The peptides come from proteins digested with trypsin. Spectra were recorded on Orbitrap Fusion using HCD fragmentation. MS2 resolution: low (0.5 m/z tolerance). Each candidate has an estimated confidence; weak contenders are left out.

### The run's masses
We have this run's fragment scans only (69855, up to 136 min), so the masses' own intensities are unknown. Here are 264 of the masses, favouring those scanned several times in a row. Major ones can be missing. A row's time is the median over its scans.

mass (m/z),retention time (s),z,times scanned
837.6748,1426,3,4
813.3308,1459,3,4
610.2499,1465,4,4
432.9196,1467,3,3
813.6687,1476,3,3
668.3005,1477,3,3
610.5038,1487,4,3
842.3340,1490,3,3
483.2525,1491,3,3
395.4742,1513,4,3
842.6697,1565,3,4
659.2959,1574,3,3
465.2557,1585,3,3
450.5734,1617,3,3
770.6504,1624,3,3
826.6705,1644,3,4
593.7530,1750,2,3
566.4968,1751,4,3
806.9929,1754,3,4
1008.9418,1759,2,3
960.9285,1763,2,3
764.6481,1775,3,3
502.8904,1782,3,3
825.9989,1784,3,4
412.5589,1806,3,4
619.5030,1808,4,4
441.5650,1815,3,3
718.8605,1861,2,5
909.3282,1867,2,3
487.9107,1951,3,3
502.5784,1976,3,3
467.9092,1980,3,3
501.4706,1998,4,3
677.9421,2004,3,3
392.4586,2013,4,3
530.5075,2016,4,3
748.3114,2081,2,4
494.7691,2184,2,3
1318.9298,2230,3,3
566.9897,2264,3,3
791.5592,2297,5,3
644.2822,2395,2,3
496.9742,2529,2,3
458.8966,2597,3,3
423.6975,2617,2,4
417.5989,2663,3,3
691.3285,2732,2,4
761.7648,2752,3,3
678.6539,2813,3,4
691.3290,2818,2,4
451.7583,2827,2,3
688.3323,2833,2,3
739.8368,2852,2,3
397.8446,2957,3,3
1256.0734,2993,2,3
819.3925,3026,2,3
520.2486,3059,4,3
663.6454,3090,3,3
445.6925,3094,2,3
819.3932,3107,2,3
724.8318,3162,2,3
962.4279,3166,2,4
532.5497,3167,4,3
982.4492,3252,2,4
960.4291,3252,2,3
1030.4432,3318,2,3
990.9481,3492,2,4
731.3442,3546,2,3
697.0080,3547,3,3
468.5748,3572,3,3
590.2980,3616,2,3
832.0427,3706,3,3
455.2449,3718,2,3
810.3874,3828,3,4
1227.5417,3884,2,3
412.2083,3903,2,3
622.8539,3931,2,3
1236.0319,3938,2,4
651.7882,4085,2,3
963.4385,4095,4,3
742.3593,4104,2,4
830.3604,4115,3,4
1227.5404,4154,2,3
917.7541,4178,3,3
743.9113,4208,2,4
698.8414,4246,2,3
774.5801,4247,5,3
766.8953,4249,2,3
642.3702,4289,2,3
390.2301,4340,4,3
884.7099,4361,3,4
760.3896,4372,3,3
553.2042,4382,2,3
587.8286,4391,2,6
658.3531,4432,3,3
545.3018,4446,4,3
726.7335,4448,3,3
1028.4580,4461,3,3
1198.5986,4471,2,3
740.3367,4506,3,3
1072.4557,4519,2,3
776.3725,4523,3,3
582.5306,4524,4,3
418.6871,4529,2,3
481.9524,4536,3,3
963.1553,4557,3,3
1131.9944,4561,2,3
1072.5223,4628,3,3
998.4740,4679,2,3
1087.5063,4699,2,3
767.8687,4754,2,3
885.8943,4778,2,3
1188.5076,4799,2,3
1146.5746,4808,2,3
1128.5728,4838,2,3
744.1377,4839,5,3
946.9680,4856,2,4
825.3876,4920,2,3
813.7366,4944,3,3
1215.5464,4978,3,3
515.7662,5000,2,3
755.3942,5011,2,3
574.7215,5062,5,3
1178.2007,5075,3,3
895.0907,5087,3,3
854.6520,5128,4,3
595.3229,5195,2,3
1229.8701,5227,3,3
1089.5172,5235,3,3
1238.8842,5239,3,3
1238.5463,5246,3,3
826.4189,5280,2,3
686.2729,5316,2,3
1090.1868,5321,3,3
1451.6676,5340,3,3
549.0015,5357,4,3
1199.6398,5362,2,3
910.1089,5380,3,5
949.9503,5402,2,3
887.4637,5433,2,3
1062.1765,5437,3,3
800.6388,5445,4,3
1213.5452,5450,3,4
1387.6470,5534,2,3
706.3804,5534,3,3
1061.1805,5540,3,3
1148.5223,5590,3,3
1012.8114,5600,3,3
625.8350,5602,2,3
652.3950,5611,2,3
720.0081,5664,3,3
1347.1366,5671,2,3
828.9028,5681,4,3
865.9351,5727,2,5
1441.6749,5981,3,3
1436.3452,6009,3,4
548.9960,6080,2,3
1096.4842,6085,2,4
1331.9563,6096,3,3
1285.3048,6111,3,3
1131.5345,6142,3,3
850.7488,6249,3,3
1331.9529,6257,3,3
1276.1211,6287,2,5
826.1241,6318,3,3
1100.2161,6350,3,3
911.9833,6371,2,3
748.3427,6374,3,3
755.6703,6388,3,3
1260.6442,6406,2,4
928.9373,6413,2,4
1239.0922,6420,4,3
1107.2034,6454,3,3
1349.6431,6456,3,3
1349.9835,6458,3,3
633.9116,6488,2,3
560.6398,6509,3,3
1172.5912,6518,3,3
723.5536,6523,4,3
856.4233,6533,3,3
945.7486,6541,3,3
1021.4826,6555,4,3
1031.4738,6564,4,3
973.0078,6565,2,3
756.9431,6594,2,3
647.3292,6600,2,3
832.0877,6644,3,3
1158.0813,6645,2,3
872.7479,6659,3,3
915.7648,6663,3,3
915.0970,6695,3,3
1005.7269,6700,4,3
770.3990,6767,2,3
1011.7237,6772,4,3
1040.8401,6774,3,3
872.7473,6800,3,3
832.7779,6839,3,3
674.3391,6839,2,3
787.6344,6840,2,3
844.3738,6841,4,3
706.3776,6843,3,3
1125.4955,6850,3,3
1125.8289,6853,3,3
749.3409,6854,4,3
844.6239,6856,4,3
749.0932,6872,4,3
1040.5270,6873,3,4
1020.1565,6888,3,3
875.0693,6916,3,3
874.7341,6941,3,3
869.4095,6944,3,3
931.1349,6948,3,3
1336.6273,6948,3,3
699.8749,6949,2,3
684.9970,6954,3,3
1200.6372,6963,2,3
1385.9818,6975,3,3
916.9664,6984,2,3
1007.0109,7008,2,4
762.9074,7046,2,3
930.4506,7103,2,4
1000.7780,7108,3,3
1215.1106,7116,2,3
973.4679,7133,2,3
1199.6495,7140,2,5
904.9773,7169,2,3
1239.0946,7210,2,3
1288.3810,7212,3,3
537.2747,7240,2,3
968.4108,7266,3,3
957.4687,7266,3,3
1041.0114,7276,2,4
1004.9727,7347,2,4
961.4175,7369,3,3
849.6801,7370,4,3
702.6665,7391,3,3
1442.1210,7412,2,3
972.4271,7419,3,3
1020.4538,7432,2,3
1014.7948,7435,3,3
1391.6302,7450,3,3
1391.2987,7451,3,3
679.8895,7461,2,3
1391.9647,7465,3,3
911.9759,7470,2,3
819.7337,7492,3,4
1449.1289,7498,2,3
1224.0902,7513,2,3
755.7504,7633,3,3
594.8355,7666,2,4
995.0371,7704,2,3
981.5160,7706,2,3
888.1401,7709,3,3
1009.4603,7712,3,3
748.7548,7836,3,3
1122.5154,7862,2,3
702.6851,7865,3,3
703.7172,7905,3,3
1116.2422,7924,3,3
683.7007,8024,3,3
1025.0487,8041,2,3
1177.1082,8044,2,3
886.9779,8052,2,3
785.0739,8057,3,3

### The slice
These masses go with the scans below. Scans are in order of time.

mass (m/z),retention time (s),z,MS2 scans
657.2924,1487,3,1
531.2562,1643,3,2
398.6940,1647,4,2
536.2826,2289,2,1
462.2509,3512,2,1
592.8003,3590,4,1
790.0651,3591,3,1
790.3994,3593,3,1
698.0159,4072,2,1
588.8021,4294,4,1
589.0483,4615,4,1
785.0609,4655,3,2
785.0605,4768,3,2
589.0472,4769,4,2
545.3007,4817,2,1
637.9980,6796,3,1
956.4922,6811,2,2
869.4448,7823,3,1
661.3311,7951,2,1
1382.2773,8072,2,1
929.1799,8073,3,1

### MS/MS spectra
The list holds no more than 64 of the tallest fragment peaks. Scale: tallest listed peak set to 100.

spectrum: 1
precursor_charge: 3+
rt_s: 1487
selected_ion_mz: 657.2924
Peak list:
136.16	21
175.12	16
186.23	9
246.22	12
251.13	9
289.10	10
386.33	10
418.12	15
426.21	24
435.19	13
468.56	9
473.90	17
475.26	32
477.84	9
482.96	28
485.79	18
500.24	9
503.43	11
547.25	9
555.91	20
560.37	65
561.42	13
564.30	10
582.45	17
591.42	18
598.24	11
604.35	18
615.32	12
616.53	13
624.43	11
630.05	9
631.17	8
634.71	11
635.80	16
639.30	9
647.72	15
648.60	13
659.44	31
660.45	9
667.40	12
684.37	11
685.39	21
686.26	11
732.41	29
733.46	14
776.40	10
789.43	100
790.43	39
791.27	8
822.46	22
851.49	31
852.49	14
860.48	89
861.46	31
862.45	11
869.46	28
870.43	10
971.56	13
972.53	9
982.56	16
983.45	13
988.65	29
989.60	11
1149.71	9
Leading candidate: GHNSSN(deam)SPSLQAGGAEGAGDR - 0.65; alternatively GHN(deam)SSNSPSLQAGGAEGAGDR - 0.30
Fragment annotation, taking the likeliest candidate: y1 = 175.12, y5 = 475.26, b10-H2O^2 = 482.96, b11^2 = 555.91, b12-H2O^2 = 582.45, b12^2 = 591.42, b6 = 598.24, y6 = 604.35, b7 = 685.39, b7 isotope = 686.26, y8 = 732.41, y8 isotope = 733.46, y9 = 789.43, y9 isotope = 790.43, b9-H2O = 851.49, b9-H2O isotope = 852.49, y10 = 860.48, y10 isotope = 861.46, b9 = 869.46, b9 isotope = 870.43, b10 = 982.56, y11 = 988.65, y11 isotope = 989.60

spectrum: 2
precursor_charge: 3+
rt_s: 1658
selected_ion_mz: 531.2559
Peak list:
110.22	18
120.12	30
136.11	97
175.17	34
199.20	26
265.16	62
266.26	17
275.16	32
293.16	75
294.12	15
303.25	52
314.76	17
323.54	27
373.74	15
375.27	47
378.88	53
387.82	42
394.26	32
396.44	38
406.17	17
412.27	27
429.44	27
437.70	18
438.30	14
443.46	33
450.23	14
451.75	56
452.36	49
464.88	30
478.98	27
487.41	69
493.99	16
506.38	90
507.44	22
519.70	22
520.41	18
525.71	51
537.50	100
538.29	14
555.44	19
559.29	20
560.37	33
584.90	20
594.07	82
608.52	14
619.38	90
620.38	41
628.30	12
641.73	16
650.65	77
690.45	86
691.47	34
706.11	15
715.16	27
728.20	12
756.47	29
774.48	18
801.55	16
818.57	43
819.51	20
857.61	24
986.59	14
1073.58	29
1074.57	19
Leading candidate: HHHFSQQALMAER - 0.99
Fragment annotation: H immonium = 110.22, F immonium = 120.12, y1 = 175.17, b2 = 275.16, y3 = 375.27, b6-H2O^2 = 378.88, b6^2 = 387.82, b3-H2O = 394.26, b3 = 412.27, b7^2 = 451.75, b8^2 = 487.41, y4 = 506.38, y4 isotope = 507.44, prec-H2O^3 = 525.71, b4 = 559.29, y5 = 619.38, y5 isotope = 620.38, b5-H2O = 628.30, y6 = 690.45, y6 isotope = 691.47, y12^2 = 728.20, b6 = 774.48, y7 = 818.57, y7 isotope = 819.51

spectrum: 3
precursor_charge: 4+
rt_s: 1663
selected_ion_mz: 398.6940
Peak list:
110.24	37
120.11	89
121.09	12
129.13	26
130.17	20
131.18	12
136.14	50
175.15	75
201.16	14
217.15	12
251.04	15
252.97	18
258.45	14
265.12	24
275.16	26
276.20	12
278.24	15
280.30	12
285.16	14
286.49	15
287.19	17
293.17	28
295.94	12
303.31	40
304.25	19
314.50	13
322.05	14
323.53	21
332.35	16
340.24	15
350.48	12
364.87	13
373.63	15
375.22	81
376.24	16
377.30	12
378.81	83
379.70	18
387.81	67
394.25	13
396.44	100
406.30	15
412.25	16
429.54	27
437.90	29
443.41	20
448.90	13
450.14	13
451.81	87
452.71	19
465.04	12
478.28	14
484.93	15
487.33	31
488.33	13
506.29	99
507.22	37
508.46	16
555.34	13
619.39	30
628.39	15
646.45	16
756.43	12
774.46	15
Same neutral mass as scan 2, in a different charge state and at about the same time. Recurring here: scan 2's b6, b6^2, b7^2, b8^2, y1, y3, y4 and y5.
Leading candidate: HHHFSQQALMAER - 0.99
Fragment annotation: H immonium = 110.24, F immonium = 120.11, y1 = 175.15, b2 = 275.16, b4^2 = 280.30, y2-NH3 = 287.19, y2 = 304.25, y3 = 375.22, y3 isotope = 376.24, b6-H2O^2 = 378.81, b6^2 = 387.81, b3 = 412.25, b7^2 = 451.81, b8^2 = 487.33, y4 = 506.29, y4 isotope = 507.22, y5 = 619.39, b6 = 774.46

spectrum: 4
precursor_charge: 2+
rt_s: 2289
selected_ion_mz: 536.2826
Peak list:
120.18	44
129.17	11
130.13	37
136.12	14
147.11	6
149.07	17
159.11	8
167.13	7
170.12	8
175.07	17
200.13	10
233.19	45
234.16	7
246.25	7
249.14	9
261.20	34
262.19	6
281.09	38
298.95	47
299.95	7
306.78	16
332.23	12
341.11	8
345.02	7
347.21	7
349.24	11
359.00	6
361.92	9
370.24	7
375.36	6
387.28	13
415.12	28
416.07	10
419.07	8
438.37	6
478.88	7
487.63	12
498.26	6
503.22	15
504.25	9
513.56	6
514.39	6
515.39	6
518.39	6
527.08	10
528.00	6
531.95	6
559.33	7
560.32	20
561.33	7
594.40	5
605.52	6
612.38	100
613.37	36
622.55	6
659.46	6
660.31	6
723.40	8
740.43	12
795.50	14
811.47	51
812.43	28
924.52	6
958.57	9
Leading candidate: LFAQPQPDR - 0.98
Fragment annotation: F immonium = 120.18, y1 = 175.07, a2 = 233.19, y4-H2O^2 = 249.14, b2 = 261.20, y5^2 = 306.78, b3 = 332.23, y6-H2O^2 = 361.92, y3-NH3 = 370.24, y3 = 387.28, y4-NH3 = 498.26, y5-H2O = 594.40, y5 = 612.38, y5 isotope = 613.37, y6-NH3 = 723.40, y6 = 740.43, y7 = 811.47, y7 isotope = 812.43, y8 = 958.57

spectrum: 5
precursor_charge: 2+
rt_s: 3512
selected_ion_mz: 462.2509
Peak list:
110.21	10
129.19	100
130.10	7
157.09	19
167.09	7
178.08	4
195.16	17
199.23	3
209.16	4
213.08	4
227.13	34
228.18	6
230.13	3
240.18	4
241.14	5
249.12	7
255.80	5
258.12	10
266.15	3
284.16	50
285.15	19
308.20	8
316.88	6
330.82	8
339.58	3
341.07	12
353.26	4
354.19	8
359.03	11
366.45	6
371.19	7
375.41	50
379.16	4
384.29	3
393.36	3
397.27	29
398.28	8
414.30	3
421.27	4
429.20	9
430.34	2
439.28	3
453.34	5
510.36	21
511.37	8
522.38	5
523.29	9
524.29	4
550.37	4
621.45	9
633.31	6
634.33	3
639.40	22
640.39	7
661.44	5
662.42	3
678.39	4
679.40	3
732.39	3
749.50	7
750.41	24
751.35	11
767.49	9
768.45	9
Leading candidate: GVQELLGHA - 0.99
Fragment annotation: H immonium = 110.21, a2 = 129.19, b2 = 157.09, y2-H2O = 209.16, y2 = 227.13, y3-H2O = 266.15, y3 = 284.16, b3 = 285.15, y7-H2O^2 = 375.41, y7^2 = 384.29, y4 = 397.27, y4 isotope = 398.28, b4 = 414.30, y5 = 510.36, y5 isotope = 511.37, y6-H2O = 621.45, y6 = 639.40, y7-H2O = 749.50, y7-NH3 = 750.41, y7-NH3 isotope = 751.35, y7 = 767.49

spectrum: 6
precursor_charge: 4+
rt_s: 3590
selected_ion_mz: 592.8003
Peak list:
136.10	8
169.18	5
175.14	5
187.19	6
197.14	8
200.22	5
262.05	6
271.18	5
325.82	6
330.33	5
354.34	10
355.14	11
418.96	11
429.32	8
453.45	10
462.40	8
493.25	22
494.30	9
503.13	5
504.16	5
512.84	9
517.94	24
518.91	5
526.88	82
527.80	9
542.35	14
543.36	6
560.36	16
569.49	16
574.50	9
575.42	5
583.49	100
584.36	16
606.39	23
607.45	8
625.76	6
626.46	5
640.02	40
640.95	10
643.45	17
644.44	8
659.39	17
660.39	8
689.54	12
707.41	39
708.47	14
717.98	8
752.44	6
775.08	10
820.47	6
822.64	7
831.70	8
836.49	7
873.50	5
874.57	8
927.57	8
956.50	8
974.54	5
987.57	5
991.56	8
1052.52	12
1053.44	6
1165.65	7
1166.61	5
Leading candidate: RHNNQGESELIVGNLTLNM(ox)GR - 0.99
Fragment annotation: y1 = 175.14, b5^2 = 325.82, b6^2 or y6^2 = 354.34, b7^2 = 418.96, b8^2 = 462.40, y4 = 493.25, y4 isotope = 494.30, b9^2 = 526.88, b10-H2O^2 = 574.50, b10^2 = 583.49, y5 = 606.39, y5 isotope = 607.45, b11^2 = 640.02, b12^2 = 689.54, y6 or b6 = 707.41, b13^2 = 717.98, b14^2 = 775.08, y7 = 820.47, y15^2 or b15^2 = 831.70, b7 = 836.49, y9-NH3 = 974.54, y9 = 991.56, b9 = 1052.52, b9 isotope = 1053.44, b10 = 1165.65, b10 isotope = 1166.61

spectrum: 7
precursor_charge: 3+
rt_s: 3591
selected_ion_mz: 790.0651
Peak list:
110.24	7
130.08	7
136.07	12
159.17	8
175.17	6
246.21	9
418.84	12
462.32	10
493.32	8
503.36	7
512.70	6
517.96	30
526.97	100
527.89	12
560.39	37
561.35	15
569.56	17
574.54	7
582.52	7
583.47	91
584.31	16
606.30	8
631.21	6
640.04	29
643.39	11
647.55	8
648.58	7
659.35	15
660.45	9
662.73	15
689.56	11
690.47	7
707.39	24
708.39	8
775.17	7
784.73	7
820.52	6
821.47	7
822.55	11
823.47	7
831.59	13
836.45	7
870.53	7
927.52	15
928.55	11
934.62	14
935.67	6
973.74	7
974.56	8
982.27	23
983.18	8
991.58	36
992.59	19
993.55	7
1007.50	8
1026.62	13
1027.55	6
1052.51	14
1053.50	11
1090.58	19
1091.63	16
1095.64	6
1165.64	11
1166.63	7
The same neutral mass as scan 6, in a different charge state and at about the same time. The peaks in common include that scan's b11^2, b12^2, b14^2, y1, y4, y5, y7 and y9.
Leading candidate: RHNNQGESELIVGNLTLNM(ox)GR - 0.99
Fragment annotation: H immonium = 110.24, y1 = 175.17, b7^2 = 418.84, b8^2 = 462.32, y4 = 493.32, b9^2 = 526.97, b10^2 = 583.47, y5 = 606.30, b11^2 = 640.04, y12^2 = 659.35, b12^2 = 689.56, y6 or b6 = 707.39, b14^2 = 775.17, y7 = 820.52, b15-H2O^2 or y15-H2O^2 = 822.55, y15^2 or b15^2 = 831.59, b7 = 836.45, y8 = 934.62, y8 isotope = 935.67, y9-NH3 = 974.56, y9 = 991.58, y9 isotope = 992.59, b9 = 1052.51, b9 isotope = 1053.50, y10 = 1090.58, y10 isotope = 1091.63, b10 = 1165.64, b10 isotope = 1166.63

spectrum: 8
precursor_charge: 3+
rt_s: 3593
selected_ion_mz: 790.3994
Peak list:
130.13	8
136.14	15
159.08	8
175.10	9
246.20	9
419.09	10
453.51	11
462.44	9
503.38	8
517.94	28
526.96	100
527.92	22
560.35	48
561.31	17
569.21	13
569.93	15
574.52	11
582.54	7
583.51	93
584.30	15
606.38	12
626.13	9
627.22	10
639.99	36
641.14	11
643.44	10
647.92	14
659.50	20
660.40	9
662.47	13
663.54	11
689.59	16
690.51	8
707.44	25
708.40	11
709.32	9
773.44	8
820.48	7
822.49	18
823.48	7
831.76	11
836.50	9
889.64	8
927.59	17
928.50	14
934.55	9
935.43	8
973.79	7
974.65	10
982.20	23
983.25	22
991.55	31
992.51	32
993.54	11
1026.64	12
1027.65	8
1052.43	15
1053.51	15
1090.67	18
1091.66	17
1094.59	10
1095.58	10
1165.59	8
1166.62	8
Leading candidate: RHNNQGESELIVGNLTLNM(ox)GR with an M+1 precursor - 0.99
Fragment annotation: y1 = 175.10, b8^2 = 462.44, b9^2 = 526.96, b10-H2O^2 = 574.52, b10^2 = 583.51, y5 = 606.38, b11^2 = 639.99, b12^2 = 689.59, y6 or b6 = 707.44, y7 = 820.48, b15-H2O^2 or y15-H2O^2 = 822.49, y15^2 or b15^2 = 831.76, b7 = 836.50, y8 = 934.55, y9 = 991.55, b9 = 1052.43, y10 = 1090.67, b10 = 1165.59

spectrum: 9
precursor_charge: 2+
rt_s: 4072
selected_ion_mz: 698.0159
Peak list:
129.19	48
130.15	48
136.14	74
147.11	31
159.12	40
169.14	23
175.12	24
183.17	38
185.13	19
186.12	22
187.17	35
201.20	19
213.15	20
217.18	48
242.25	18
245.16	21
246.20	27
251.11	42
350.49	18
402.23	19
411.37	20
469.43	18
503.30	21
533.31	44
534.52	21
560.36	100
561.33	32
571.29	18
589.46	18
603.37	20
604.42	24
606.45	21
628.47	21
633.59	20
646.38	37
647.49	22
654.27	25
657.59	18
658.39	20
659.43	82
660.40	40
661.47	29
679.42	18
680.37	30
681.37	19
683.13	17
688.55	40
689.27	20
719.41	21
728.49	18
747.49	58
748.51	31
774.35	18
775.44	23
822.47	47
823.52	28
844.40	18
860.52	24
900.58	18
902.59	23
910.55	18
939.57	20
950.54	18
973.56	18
Leading candidate: unidentified

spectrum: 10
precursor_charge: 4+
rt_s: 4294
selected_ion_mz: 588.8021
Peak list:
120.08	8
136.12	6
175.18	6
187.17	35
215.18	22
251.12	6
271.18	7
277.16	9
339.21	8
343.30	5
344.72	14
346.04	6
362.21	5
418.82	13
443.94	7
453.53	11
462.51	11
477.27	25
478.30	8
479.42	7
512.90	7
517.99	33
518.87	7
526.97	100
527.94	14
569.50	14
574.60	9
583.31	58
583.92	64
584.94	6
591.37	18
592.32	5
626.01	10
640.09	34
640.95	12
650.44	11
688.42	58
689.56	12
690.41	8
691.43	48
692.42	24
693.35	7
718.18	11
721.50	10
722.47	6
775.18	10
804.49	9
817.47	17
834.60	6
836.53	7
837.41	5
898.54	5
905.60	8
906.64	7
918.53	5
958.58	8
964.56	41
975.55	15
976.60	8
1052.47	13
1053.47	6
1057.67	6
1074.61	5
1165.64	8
Relative to scan 6, the neutral mass is about 15.99 Da lighter. Recurring here: that scan's b9, b9^2, b10, b10^2, b11^2, b13^2, b14^2 and y1. Shifted by that mass: scan 6's y4 to 477.27, y7 to 804.49, y9 to 975.55.
Leading candidate: RHNNQGESELIVGNLTLNMGR - 0.99
Fragment annotation: y1 = 175.18, y2-NH3 = 215.18, b2-NH3 = 277.16, b7^2 = 418.82, b8^2 = 462.51, y4 = 477.27, y4 isotope = 478.30, b9^2 = 526.97, b10^2 = 583.31, b17^3 = 626.01, b11^2 = 640.09, b5 = 650.44, y6 = 691.43, y6 isotope = 692.42, b13^2 = 718.18, b14^2 = 775.18, y7 = 804.49, b7 = 836.53, y8 = 918.53, y9-NH3 = 958.58, y9 = 975.55, y9 isotope = 976.60, b9 = 1052.47, b9 isotope = 1053.47, y10-NH3 = 1057.67, y10 = 1074.61, b10 = 1165.64

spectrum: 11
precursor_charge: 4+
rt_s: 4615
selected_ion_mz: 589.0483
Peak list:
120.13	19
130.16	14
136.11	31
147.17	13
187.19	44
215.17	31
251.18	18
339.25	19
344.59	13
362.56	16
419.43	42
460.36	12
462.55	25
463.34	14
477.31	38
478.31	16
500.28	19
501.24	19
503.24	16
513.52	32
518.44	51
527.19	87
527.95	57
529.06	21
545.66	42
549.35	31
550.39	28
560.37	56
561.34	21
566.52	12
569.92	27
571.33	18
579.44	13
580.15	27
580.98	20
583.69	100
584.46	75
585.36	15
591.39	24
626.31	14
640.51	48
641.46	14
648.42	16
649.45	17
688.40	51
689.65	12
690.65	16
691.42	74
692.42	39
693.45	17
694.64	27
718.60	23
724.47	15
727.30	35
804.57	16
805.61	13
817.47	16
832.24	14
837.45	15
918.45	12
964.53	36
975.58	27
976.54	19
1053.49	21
Leading candidate: RHN(deam)NQGESELIVGNLTLNMGR - 0.45; alternatively RHNN(deam)QGESELIVGNLTLNMGR - 0.45; alternatively RHNNQ(deam)GESELIVGNLTLNMGR - 0.10
Fragment annotation, taking the likeliest candidate: b7^2 = 419.43, y4 = 477.31, y4 isotope = 478.31, b9^2 = 527.19, b10^2 = 583.69, b11^2 = 640.51, y6 = 691.42, y6 isotope = 692.42, b13^2 = 718.60, y7 = 804.57, b15^2 = 832.24, b7 = 837.45, y8 = 918.45, y9 = 975.58, y9 isotope = 976.54, b9 = 1053.49

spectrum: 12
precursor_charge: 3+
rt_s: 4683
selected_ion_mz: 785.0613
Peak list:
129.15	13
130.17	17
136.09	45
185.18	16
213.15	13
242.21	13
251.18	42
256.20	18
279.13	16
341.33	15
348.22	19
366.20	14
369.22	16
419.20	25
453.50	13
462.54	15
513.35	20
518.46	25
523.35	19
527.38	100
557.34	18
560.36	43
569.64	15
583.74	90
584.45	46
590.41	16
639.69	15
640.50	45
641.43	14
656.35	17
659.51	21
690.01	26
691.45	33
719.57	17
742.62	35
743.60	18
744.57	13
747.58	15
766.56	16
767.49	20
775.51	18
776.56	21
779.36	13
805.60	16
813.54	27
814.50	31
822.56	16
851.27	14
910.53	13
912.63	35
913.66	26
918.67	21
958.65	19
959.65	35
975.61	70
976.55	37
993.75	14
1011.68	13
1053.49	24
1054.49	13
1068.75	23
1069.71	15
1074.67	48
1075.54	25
Compared with scan 10, this peptide measures about 0.98 Da heavier. Recurring here: that scan's b9^2, b10^2, b11^2, b14^2, y6, y8, y9 and y10.
Leading candidate: RHNN(deam)QGESELIVGNLTLNMGR - 0.60; alternatively RHN(deam)NQGESELIVGNLTLNMGR - 0.35
Fragment annotation, taking the likeliest candidate: a1 = 129.15, b7^2 = 419.20, b4 = 523.35, b9^2 = 527.38, b10^2 = 583.74, y5 = 590.41, b11^2 = 640.50, b12^2 = 690.01, y6 = 691.45, b14-H2O^2 = 766.56, b14^2 = 775.51, prec-H2O^3 = 779.36, y8 = 918.67, y9 = 975.61, y9 isotope = 976.55, b9 = 1053.49, b9 isotope = 1054.49, y10 = 1074.67, y10 isotope = 1075.54

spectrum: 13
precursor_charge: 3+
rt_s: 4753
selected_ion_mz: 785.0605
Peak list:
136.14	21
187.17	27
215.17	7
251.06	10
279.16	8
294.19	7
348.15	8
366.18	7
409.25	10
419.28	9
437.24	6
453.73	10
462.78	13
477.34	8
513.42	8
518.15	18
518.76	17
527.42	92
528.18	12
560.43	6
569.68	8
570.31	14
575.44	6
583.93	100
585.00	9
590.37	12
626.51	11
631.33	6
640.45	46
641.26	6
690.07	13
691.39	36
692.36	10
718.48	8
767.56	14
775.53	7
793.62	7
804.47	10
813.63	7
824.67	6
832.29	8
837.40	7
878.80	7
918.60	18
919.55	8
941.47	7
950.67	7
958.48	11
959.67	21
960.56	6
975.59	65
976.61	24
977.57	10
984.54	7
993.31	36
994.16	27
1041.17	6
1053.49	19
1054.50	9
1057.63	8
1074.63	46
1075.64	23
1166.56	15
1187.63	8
Compared with scan 10, the neutral mass is about 0.98 Da heavier. Shared peaks include scan 10's b13^2, b14^2, y4, y6, y7, y8, y9 and y10.
Leading candidate: RHN(deam)NQGESELIVGNLTLNMGR - 0.75; alternatively RHNN(deam)QGESELIVGNLTLNMGR - 0.15
Fragment annotation, taking the likeliest candidate: y2-NH3 = 215.17, b2 = 294.19, b3 = 409.25, b7^2 = 419.28, b8^2 = 462.78, y4 = 477.34, b9^2 = 527.42, b10^2 = 583.93, y5 = 590.37, b17^3 = 626.51, b11-H2O^2 = 631.33, b11^2 = 640.45, b12^2 = 690.07, y6 = 691.39, y6 isotope = 692.36, b13^2 = 718.48, b14^2 = 775.53, y7 = 804.47, b15^2 = 832.29, b7 = 837.40, y8 = 918.60, y8 isotope = 919.55, y9-NH3 = 958.48, y9 = 975.59, y9 isotope = 976.61, b9 = 1053.49, b9 isotope = 1054.50, y10-NH3 = 1057.63, y10 = 1074.63, y10 isotope = 1075.64, b10 = 1166.56, y11 = 1187.63

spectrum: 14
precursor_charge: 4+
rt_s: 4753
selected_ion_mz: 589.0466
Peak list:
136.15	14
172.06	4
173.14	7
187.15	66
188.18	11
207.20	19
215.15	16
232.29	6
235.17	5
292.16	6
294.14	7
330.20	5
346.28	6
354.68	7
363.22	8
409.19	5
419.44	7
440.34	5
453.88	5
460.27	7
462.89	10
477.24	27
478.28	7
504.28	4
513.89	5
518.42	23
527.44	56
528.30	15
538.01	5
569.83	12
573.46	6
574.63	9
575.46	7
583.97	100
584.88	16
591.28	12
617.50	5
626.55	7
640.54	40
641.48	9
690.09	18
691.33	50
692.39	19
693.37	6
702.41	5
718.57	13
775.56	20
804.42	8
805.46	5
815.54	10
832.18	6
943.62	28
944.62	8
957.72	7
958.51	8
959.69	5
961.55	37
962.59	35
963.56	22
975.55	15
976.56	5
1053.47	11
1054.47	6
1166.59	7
Compared with scan 10, this peptide measures about 0.98 Da heavier. Recurring here: scan 10's b9^2, b11^2, b13^2, b14^2, y4, y6, y7 and y9.
Leading candidate: RHN(deam)NQGESELIVGNLTLNMGR - 0.75; alternatively RHNN(deam)QGESELIVGNLTLNMGR - 0.20
Fragment annotation, taking the likeliest candidate: y2-NH3 = 215.15, y2 = 232.29, b2 = 294.14, b6^2 = 354.68, y3 = 363.22, b3 = 409.19, b7^2 = 419.44, b8^2 = 462.89, y4 = 477.24, y4 isotope = 478.28, b9^2 = 527.44, y10^2 = 538.01, b10^2 = 583.97, b11^2 = 640.54, b12^2 = 690.09, y6 = 691.33, y6 isotope = 692.39, b13^2 = 718.57, b14^2 = 775.56, y7 = 804.42, y7 isotope = 805.46, b15^2 = 832.18, y9-NH3 = 958.51, y9-NH3 isotope = 959.69, y9 = 975.55, y9 isotope = 976.56, b9 = 1053.47, b9 isotope = 1054.47, b10 = 1166.59

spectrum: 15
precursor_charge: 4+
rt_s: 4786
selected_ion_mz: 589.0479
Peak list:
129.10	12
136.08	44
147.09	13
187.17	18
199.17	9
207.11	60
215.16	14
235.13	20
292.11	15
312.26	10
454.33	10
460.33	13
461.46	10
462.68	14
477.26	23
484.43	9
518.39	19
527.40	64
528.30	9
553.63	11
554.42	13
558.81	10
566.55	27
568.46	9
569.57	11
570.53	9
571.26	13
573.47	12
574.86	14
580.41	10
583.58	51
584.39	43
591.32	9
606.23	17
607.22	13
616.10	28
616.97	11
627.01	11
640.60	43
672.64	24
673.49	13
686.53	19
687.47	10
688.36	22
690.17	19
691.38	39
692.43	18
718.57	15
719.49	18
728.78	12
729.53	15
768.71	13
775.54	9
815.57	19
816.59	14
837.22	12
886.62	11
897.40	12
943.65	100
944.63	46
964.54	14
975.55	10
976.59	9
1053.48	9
Leading candidate: RHNN(deam)QGESELIVGNLTLNMGR - 0.45; alternatively RHN(deam)NQGESELIVGNLTLNMGR - 0.40; alternatively RHNNQ(deam)GESELIVGNLTLNMGR - 0.10
Fragment annotation, taking the likeliest candidate: a1 = 129.10, y2-NH3 = 215.16, b8^2 = 462.68, y4 = 477.26, b9^2 = 527.40, b10-H2O^2 = 574.86, b10^2 = 583.58, b11^2 = 640.60, b12^2 or b6-H2O = 690.17, y6 = 691.38, y6 isotope = 692.43, b13^2 = 718.57, b14^2 = 775.54, b7 = 837.22, y9 = 975.55, b9 = 1053.48

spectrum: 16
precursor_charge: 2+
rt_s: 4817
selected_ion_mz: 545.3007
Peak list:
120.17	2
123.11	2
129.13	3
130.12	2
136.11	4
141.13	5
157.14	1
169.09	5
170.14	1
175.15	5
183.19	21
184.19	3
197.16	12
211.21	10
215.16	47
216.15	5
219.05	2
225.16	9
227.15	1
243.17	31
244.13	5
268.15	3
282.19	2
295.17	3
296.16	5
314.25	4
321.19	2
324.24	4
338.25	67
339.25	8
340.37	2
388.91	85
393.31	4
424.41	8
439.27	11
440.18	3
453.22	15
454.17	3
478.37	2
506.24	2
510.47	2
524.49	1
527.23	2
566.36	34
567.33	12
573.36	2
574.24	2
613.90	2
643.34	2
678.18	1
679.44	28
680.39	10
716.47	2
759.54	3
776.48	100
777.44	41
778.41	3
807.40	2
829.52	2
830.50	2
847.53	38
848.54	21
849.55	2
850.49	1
Leading candidate: ELAPLLDYR - 0.99
Fragment annotation: Y immonium = 136.11, y1 = 175.15, a2 = 215.16, b2-H2O = 225.16, b2 = 243.17, b3-H2O = 296.16, b3 = 314.25, y2-NH3 = 321.19, y2 = 338.25, y6^2 = 388.91, b4-H2O = 393.31, y7^2 = 424.41, y3 = 453.22, y3 isotope = 454.17, y4 = 566.36, y4 isotope = 567.33, y5 = 679.44, y5 isotope = 680.39, y6-NH3 = 759.54, y6 = 776.48, y6 isotope = 777.44, y7-NH3 = 830.50, y7 = 847.53, y7 isotope = 848.54

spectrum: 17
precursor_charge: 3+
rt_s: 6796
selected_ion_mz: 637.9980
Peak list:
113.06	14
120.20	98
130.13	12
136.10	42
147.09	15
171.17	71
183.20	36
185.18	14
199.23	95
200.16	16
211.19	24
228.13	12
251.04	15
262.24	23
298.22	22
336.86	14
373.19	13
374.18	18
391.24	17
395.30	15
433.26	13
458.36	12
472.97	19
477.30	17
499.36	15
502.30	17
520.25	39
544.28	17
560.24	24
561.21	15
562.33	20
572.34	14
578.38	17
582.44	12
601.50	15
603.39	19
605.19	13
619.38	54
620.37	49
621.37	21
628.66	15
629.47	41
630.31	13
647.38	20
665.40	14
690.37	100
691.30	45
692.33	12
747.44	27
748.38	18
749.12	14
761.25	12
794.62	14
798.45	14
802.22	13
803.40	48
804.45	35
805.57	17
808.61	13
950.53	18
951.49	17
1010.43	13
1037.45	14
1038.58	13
Leading candidate: VVVPIYCTSFLAVEEDK - 0.90
Fragment annotation: F immonium = 120.20, y1-NH3 = 130.13, Y immonium = 136.10, y1 = 147.09, a2 = 171.17, b2 = 199.23, y2 = 262.24, b3 = 298.22, y3-H2O = 373.19, y3-NH3 = 374.18, y3 = 391.24, b4 = 395.30, b9-H2O^2 = 472.97, y4 = 520.25, y5 = 619.38, b12^2 = 647.38, y6 = 690.37, y6 isotope = 691.30, y7 = 803.40, y8 = 950.53

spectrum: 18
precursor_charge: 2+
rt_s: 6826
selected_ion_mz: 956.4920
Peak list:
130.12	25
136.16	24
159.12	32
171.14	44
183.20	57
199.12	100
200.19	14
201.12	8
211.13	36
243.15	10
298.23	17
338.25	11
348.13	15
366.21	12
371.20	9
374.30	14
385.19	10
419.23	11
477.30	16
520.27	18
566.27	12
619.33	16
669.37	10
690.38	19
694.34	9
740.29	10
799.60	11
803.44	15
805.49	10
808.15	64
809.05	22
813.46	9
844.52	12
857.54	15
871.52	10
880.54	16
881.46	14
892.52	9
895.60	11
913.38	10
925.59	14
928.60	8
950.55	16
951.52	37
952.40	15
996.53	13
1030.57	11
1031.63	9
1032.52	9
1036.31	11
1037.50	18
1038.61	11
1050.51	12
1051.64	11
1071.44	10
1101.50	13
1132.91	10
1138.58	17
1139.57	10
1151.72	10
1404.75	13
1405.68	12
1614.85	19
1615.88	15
Same neutral mass as scan 17, in a different charge state. Shared peaks include scan 17's b2, b3, y4, y5, y6, y7 and y8.
Leading candidate: VVVPIYCTSFLAVEEDK - 0.90
Fragment annotation: y1-NH3 = 130.12, Y immonium = 136.16, a2 = 171.14, b2 = 199.12, b3 = 298.23, y4 = 520.27, y5 = 619.33, y6 = 690.38, y7 = 803.44, y14^2 = 808.15, y15^2 or b8-H2O = 857.54, y8 = 950.55, y9 = 1037.50, y9 isotope = 1038.61, y10 = 1138.58, y10 isotope = 1139.57, y12 = 1404.75, y12 isotope = 1405.68, y14 = 1614.85, y14 isotope = 1615.88

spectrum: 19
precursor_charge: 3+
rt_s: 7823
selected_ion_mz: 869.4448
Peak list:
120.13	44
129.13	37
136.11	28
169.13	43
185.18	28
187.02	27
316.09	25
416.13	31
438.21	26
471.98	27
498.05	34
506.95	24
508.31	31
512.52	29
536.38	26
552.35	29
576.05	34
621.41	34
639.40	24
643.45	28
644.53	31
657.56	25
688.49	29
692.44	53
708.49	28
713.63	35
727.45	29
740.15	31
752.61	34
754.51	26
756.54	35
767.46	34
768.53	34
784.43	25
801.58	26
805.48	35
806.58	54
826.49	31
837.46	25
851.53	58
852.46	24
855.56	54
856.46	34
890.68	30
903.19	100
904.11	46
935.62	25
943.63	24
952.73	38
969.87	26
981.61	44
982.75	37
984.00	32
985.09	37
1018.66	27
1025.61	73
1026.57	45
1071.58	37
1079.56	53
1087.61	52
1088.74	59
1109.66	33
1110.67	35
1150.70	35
Leading candidate: GESLPAFVPAGPDNPMGLYAIYIGR with an M+1 precursor - 0.90
Fragment annotation: F immonium = 120.13, Y immonium = 136.11, b2 = 187.02, y4 = 508.31, y5 = 621.41, y6 = 692.44, b8 = 801.58, y7-H2O = 837.46, y7 = 855.56, y7 isotope = 856.46, y17^2 = 903.19, y18-H2O^2 = 943.63, y18^2 = 952.73, y9 = 1025.61

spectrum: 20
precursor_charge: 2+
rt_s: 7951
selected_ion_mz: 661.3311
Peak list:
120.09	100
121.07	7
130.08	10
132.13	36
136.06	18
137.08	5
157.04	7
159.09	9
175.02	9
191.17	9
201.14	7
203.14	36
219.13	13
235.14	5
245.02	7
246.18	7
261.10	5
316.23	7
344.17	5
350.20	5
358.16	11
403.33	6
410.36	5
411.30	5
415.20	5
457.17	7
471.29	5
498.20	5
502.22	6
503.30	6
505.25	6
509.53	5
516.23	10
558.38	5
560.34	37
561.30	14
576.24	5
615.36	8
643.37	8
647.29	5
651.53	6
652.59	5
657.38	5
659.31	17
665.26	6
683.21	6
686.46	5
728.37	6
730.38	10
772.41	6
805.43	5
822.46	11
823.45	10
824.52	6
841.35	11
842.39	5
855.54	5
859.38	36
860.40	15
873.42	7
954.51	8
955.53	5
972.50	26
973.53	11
Leading candidate: LSDAEVDELFAL - 0.99
Fragment annotation: F immonium = 120.09, y1 = 132.13, b2 = 201.14, y2 = 203.14, b3 = 316.23, y3 = 350.20, b5-H2O = 498.20, b5 = 516.23, b6 = 615.36, b7 = 730.38, b8-H2O = 841.35, b8-H2O isotope = 842.39, b8 = 859.38, b8 isotope = 860.40, b9-H2O = 954.51, b9-H2O isotope = 955.53, b9 = 972.50, b9 isotope = 973.53

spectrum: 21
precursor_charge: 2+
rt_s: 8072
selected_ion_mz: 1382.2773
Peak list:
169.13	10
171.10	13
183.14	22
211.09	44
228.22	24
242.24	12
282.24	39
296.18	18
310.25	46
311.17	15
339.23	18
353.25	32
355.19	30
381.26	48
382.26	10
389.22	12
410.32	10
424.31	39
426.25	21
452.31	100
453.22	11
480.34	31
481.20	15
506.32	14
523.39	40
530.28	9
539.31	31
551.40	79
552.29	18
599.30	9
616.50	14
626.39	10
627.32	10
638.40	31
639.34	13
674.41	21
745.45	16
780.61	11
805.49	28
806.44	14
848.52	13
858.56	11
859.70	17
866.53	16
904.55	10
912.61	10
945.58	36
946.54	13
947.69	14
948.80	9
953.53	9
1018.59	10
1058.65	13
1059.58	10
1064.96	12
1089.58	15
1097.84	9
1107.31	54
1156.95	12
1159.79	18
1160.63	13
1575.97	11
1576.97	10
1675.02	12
Leading candidate: AVAPLVPAADALVLDSTTLSIEQVIEK - 0.99
Fragment annotation: b2 = 171.10, b3 = 242.24, b4 = 339.23, y3 = 389.22, a5 = 424.31, b5 = 452.31, b5 isotope = 453.22, a6 = 523.39, b6 = 551.40, b6 isotope = 552.29, y5-NH3 = 599.30, y5 = 616.50, y6 = 745.45, y7 = 858.56, y8 = 945.58, y8 isotope = 946.54, y9 = 1058.65, y9 isotope = 1059.58, b12 = 1089.58, y21^2 = 1107.31, y22^2 = 1156.95, y10 = 1159.79, y10 isotope = 1160.63, y14 = 1575.97, y14 isotope = 1576.97, y15 = 1675.02

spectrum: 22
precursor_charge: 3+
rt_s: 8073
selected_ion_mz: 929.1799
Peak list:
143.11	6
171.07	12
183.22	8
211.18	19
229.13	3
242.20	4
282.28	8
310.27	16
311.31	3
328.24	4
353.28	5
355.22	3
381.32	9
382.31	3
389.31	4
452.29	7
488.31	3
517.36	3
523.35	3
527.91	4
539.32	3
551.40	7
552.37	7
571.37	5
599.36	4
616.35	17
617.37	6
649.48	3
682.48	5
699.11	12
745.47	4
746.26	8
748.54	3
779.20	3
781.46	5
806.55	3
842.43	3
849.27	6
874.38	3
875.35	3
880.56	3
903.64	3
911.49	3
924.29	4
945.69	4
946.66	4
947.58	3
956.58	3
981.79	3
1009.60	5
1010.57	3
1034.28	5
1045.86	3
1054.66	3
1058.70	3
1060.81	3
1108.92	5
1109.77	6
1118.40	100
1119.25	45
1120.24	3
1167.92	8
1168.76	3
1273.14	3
Leading candidate: AVAPLVPAADALVLDSTTLSIEQVIEK and a sodium ion in place of a proton (+21.982 Da), position not fixed by the fragments - 0.40
Fragment annotation: a2 = 143.11, b2 = 171.07, b3 = 242.20, y3 = 389.31, b5 = 452.29, y4 = 488.31, b6 = 551.40, y5-NH3 = 599.36, y5 = 616.35, y5 isotope = 617.37, y6 = 745.47, y8 = 945.69, y19^2 = 1034.28, y9 = 1058.70, y21^2 = 1118.40, y22^2 = 1167.92

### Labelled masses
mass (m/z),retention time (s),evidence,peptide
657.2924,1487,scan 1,GHNSSN(deam)SPSLQAGGAEGAGDR (site uncertain)
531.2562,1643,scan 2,HHHFSQQALMAER
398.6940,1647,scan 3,HHHFSQQALMAER
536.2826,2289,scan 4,LFAQPQPDR
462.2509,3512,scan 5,GVQELLGHA
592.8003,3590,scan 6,RHNNQGESELIVGNLTLNM(ox)GR
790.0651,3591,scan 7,RHNNQGESELIVGNLTLNM(ox)GR
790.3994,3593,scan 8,RHNNQGESELIVGNLTLNM(ox)GR with an M+1 precursor
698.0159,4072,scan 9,unassigned
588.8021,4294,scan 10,RHNNQGESELIVGNLTLNMGR
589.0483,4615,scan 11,RHN(deam)NQGESELIVGNLTLNMGR (site uncertain)
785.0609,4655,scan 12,RHNN(deam)QGESELIVGNLTLNMGR (site uncertain)
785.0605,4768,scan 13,RHN(deam)NQGESELIVGNLTLNMGR (site uncertain)
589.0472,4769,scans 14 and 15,RHN(deam)NQGESELIVGNLTLNMGR (site uncertain)
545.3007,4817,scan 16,ELAPLLDYR
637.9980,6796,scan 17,VVVPIYCTSFLAVEEDK
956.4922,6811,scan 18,VVVPIYCTSFLAVEEDK
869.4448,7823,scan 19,GESLPAFVPAGPDNPMGLYAIYIGR with an M+1 precursor
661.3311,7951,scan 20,LSDAEVDELFAL
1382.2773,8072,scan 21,AVAPLVPAADALVLDSTTLSIEQVIEK
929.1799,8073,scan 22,"AVAPLVPAADALVLDSTTLSIEQVIEK and a sodium ion in place of a proton (+21.982 Da), position not fixed by the fragments (only a guess)"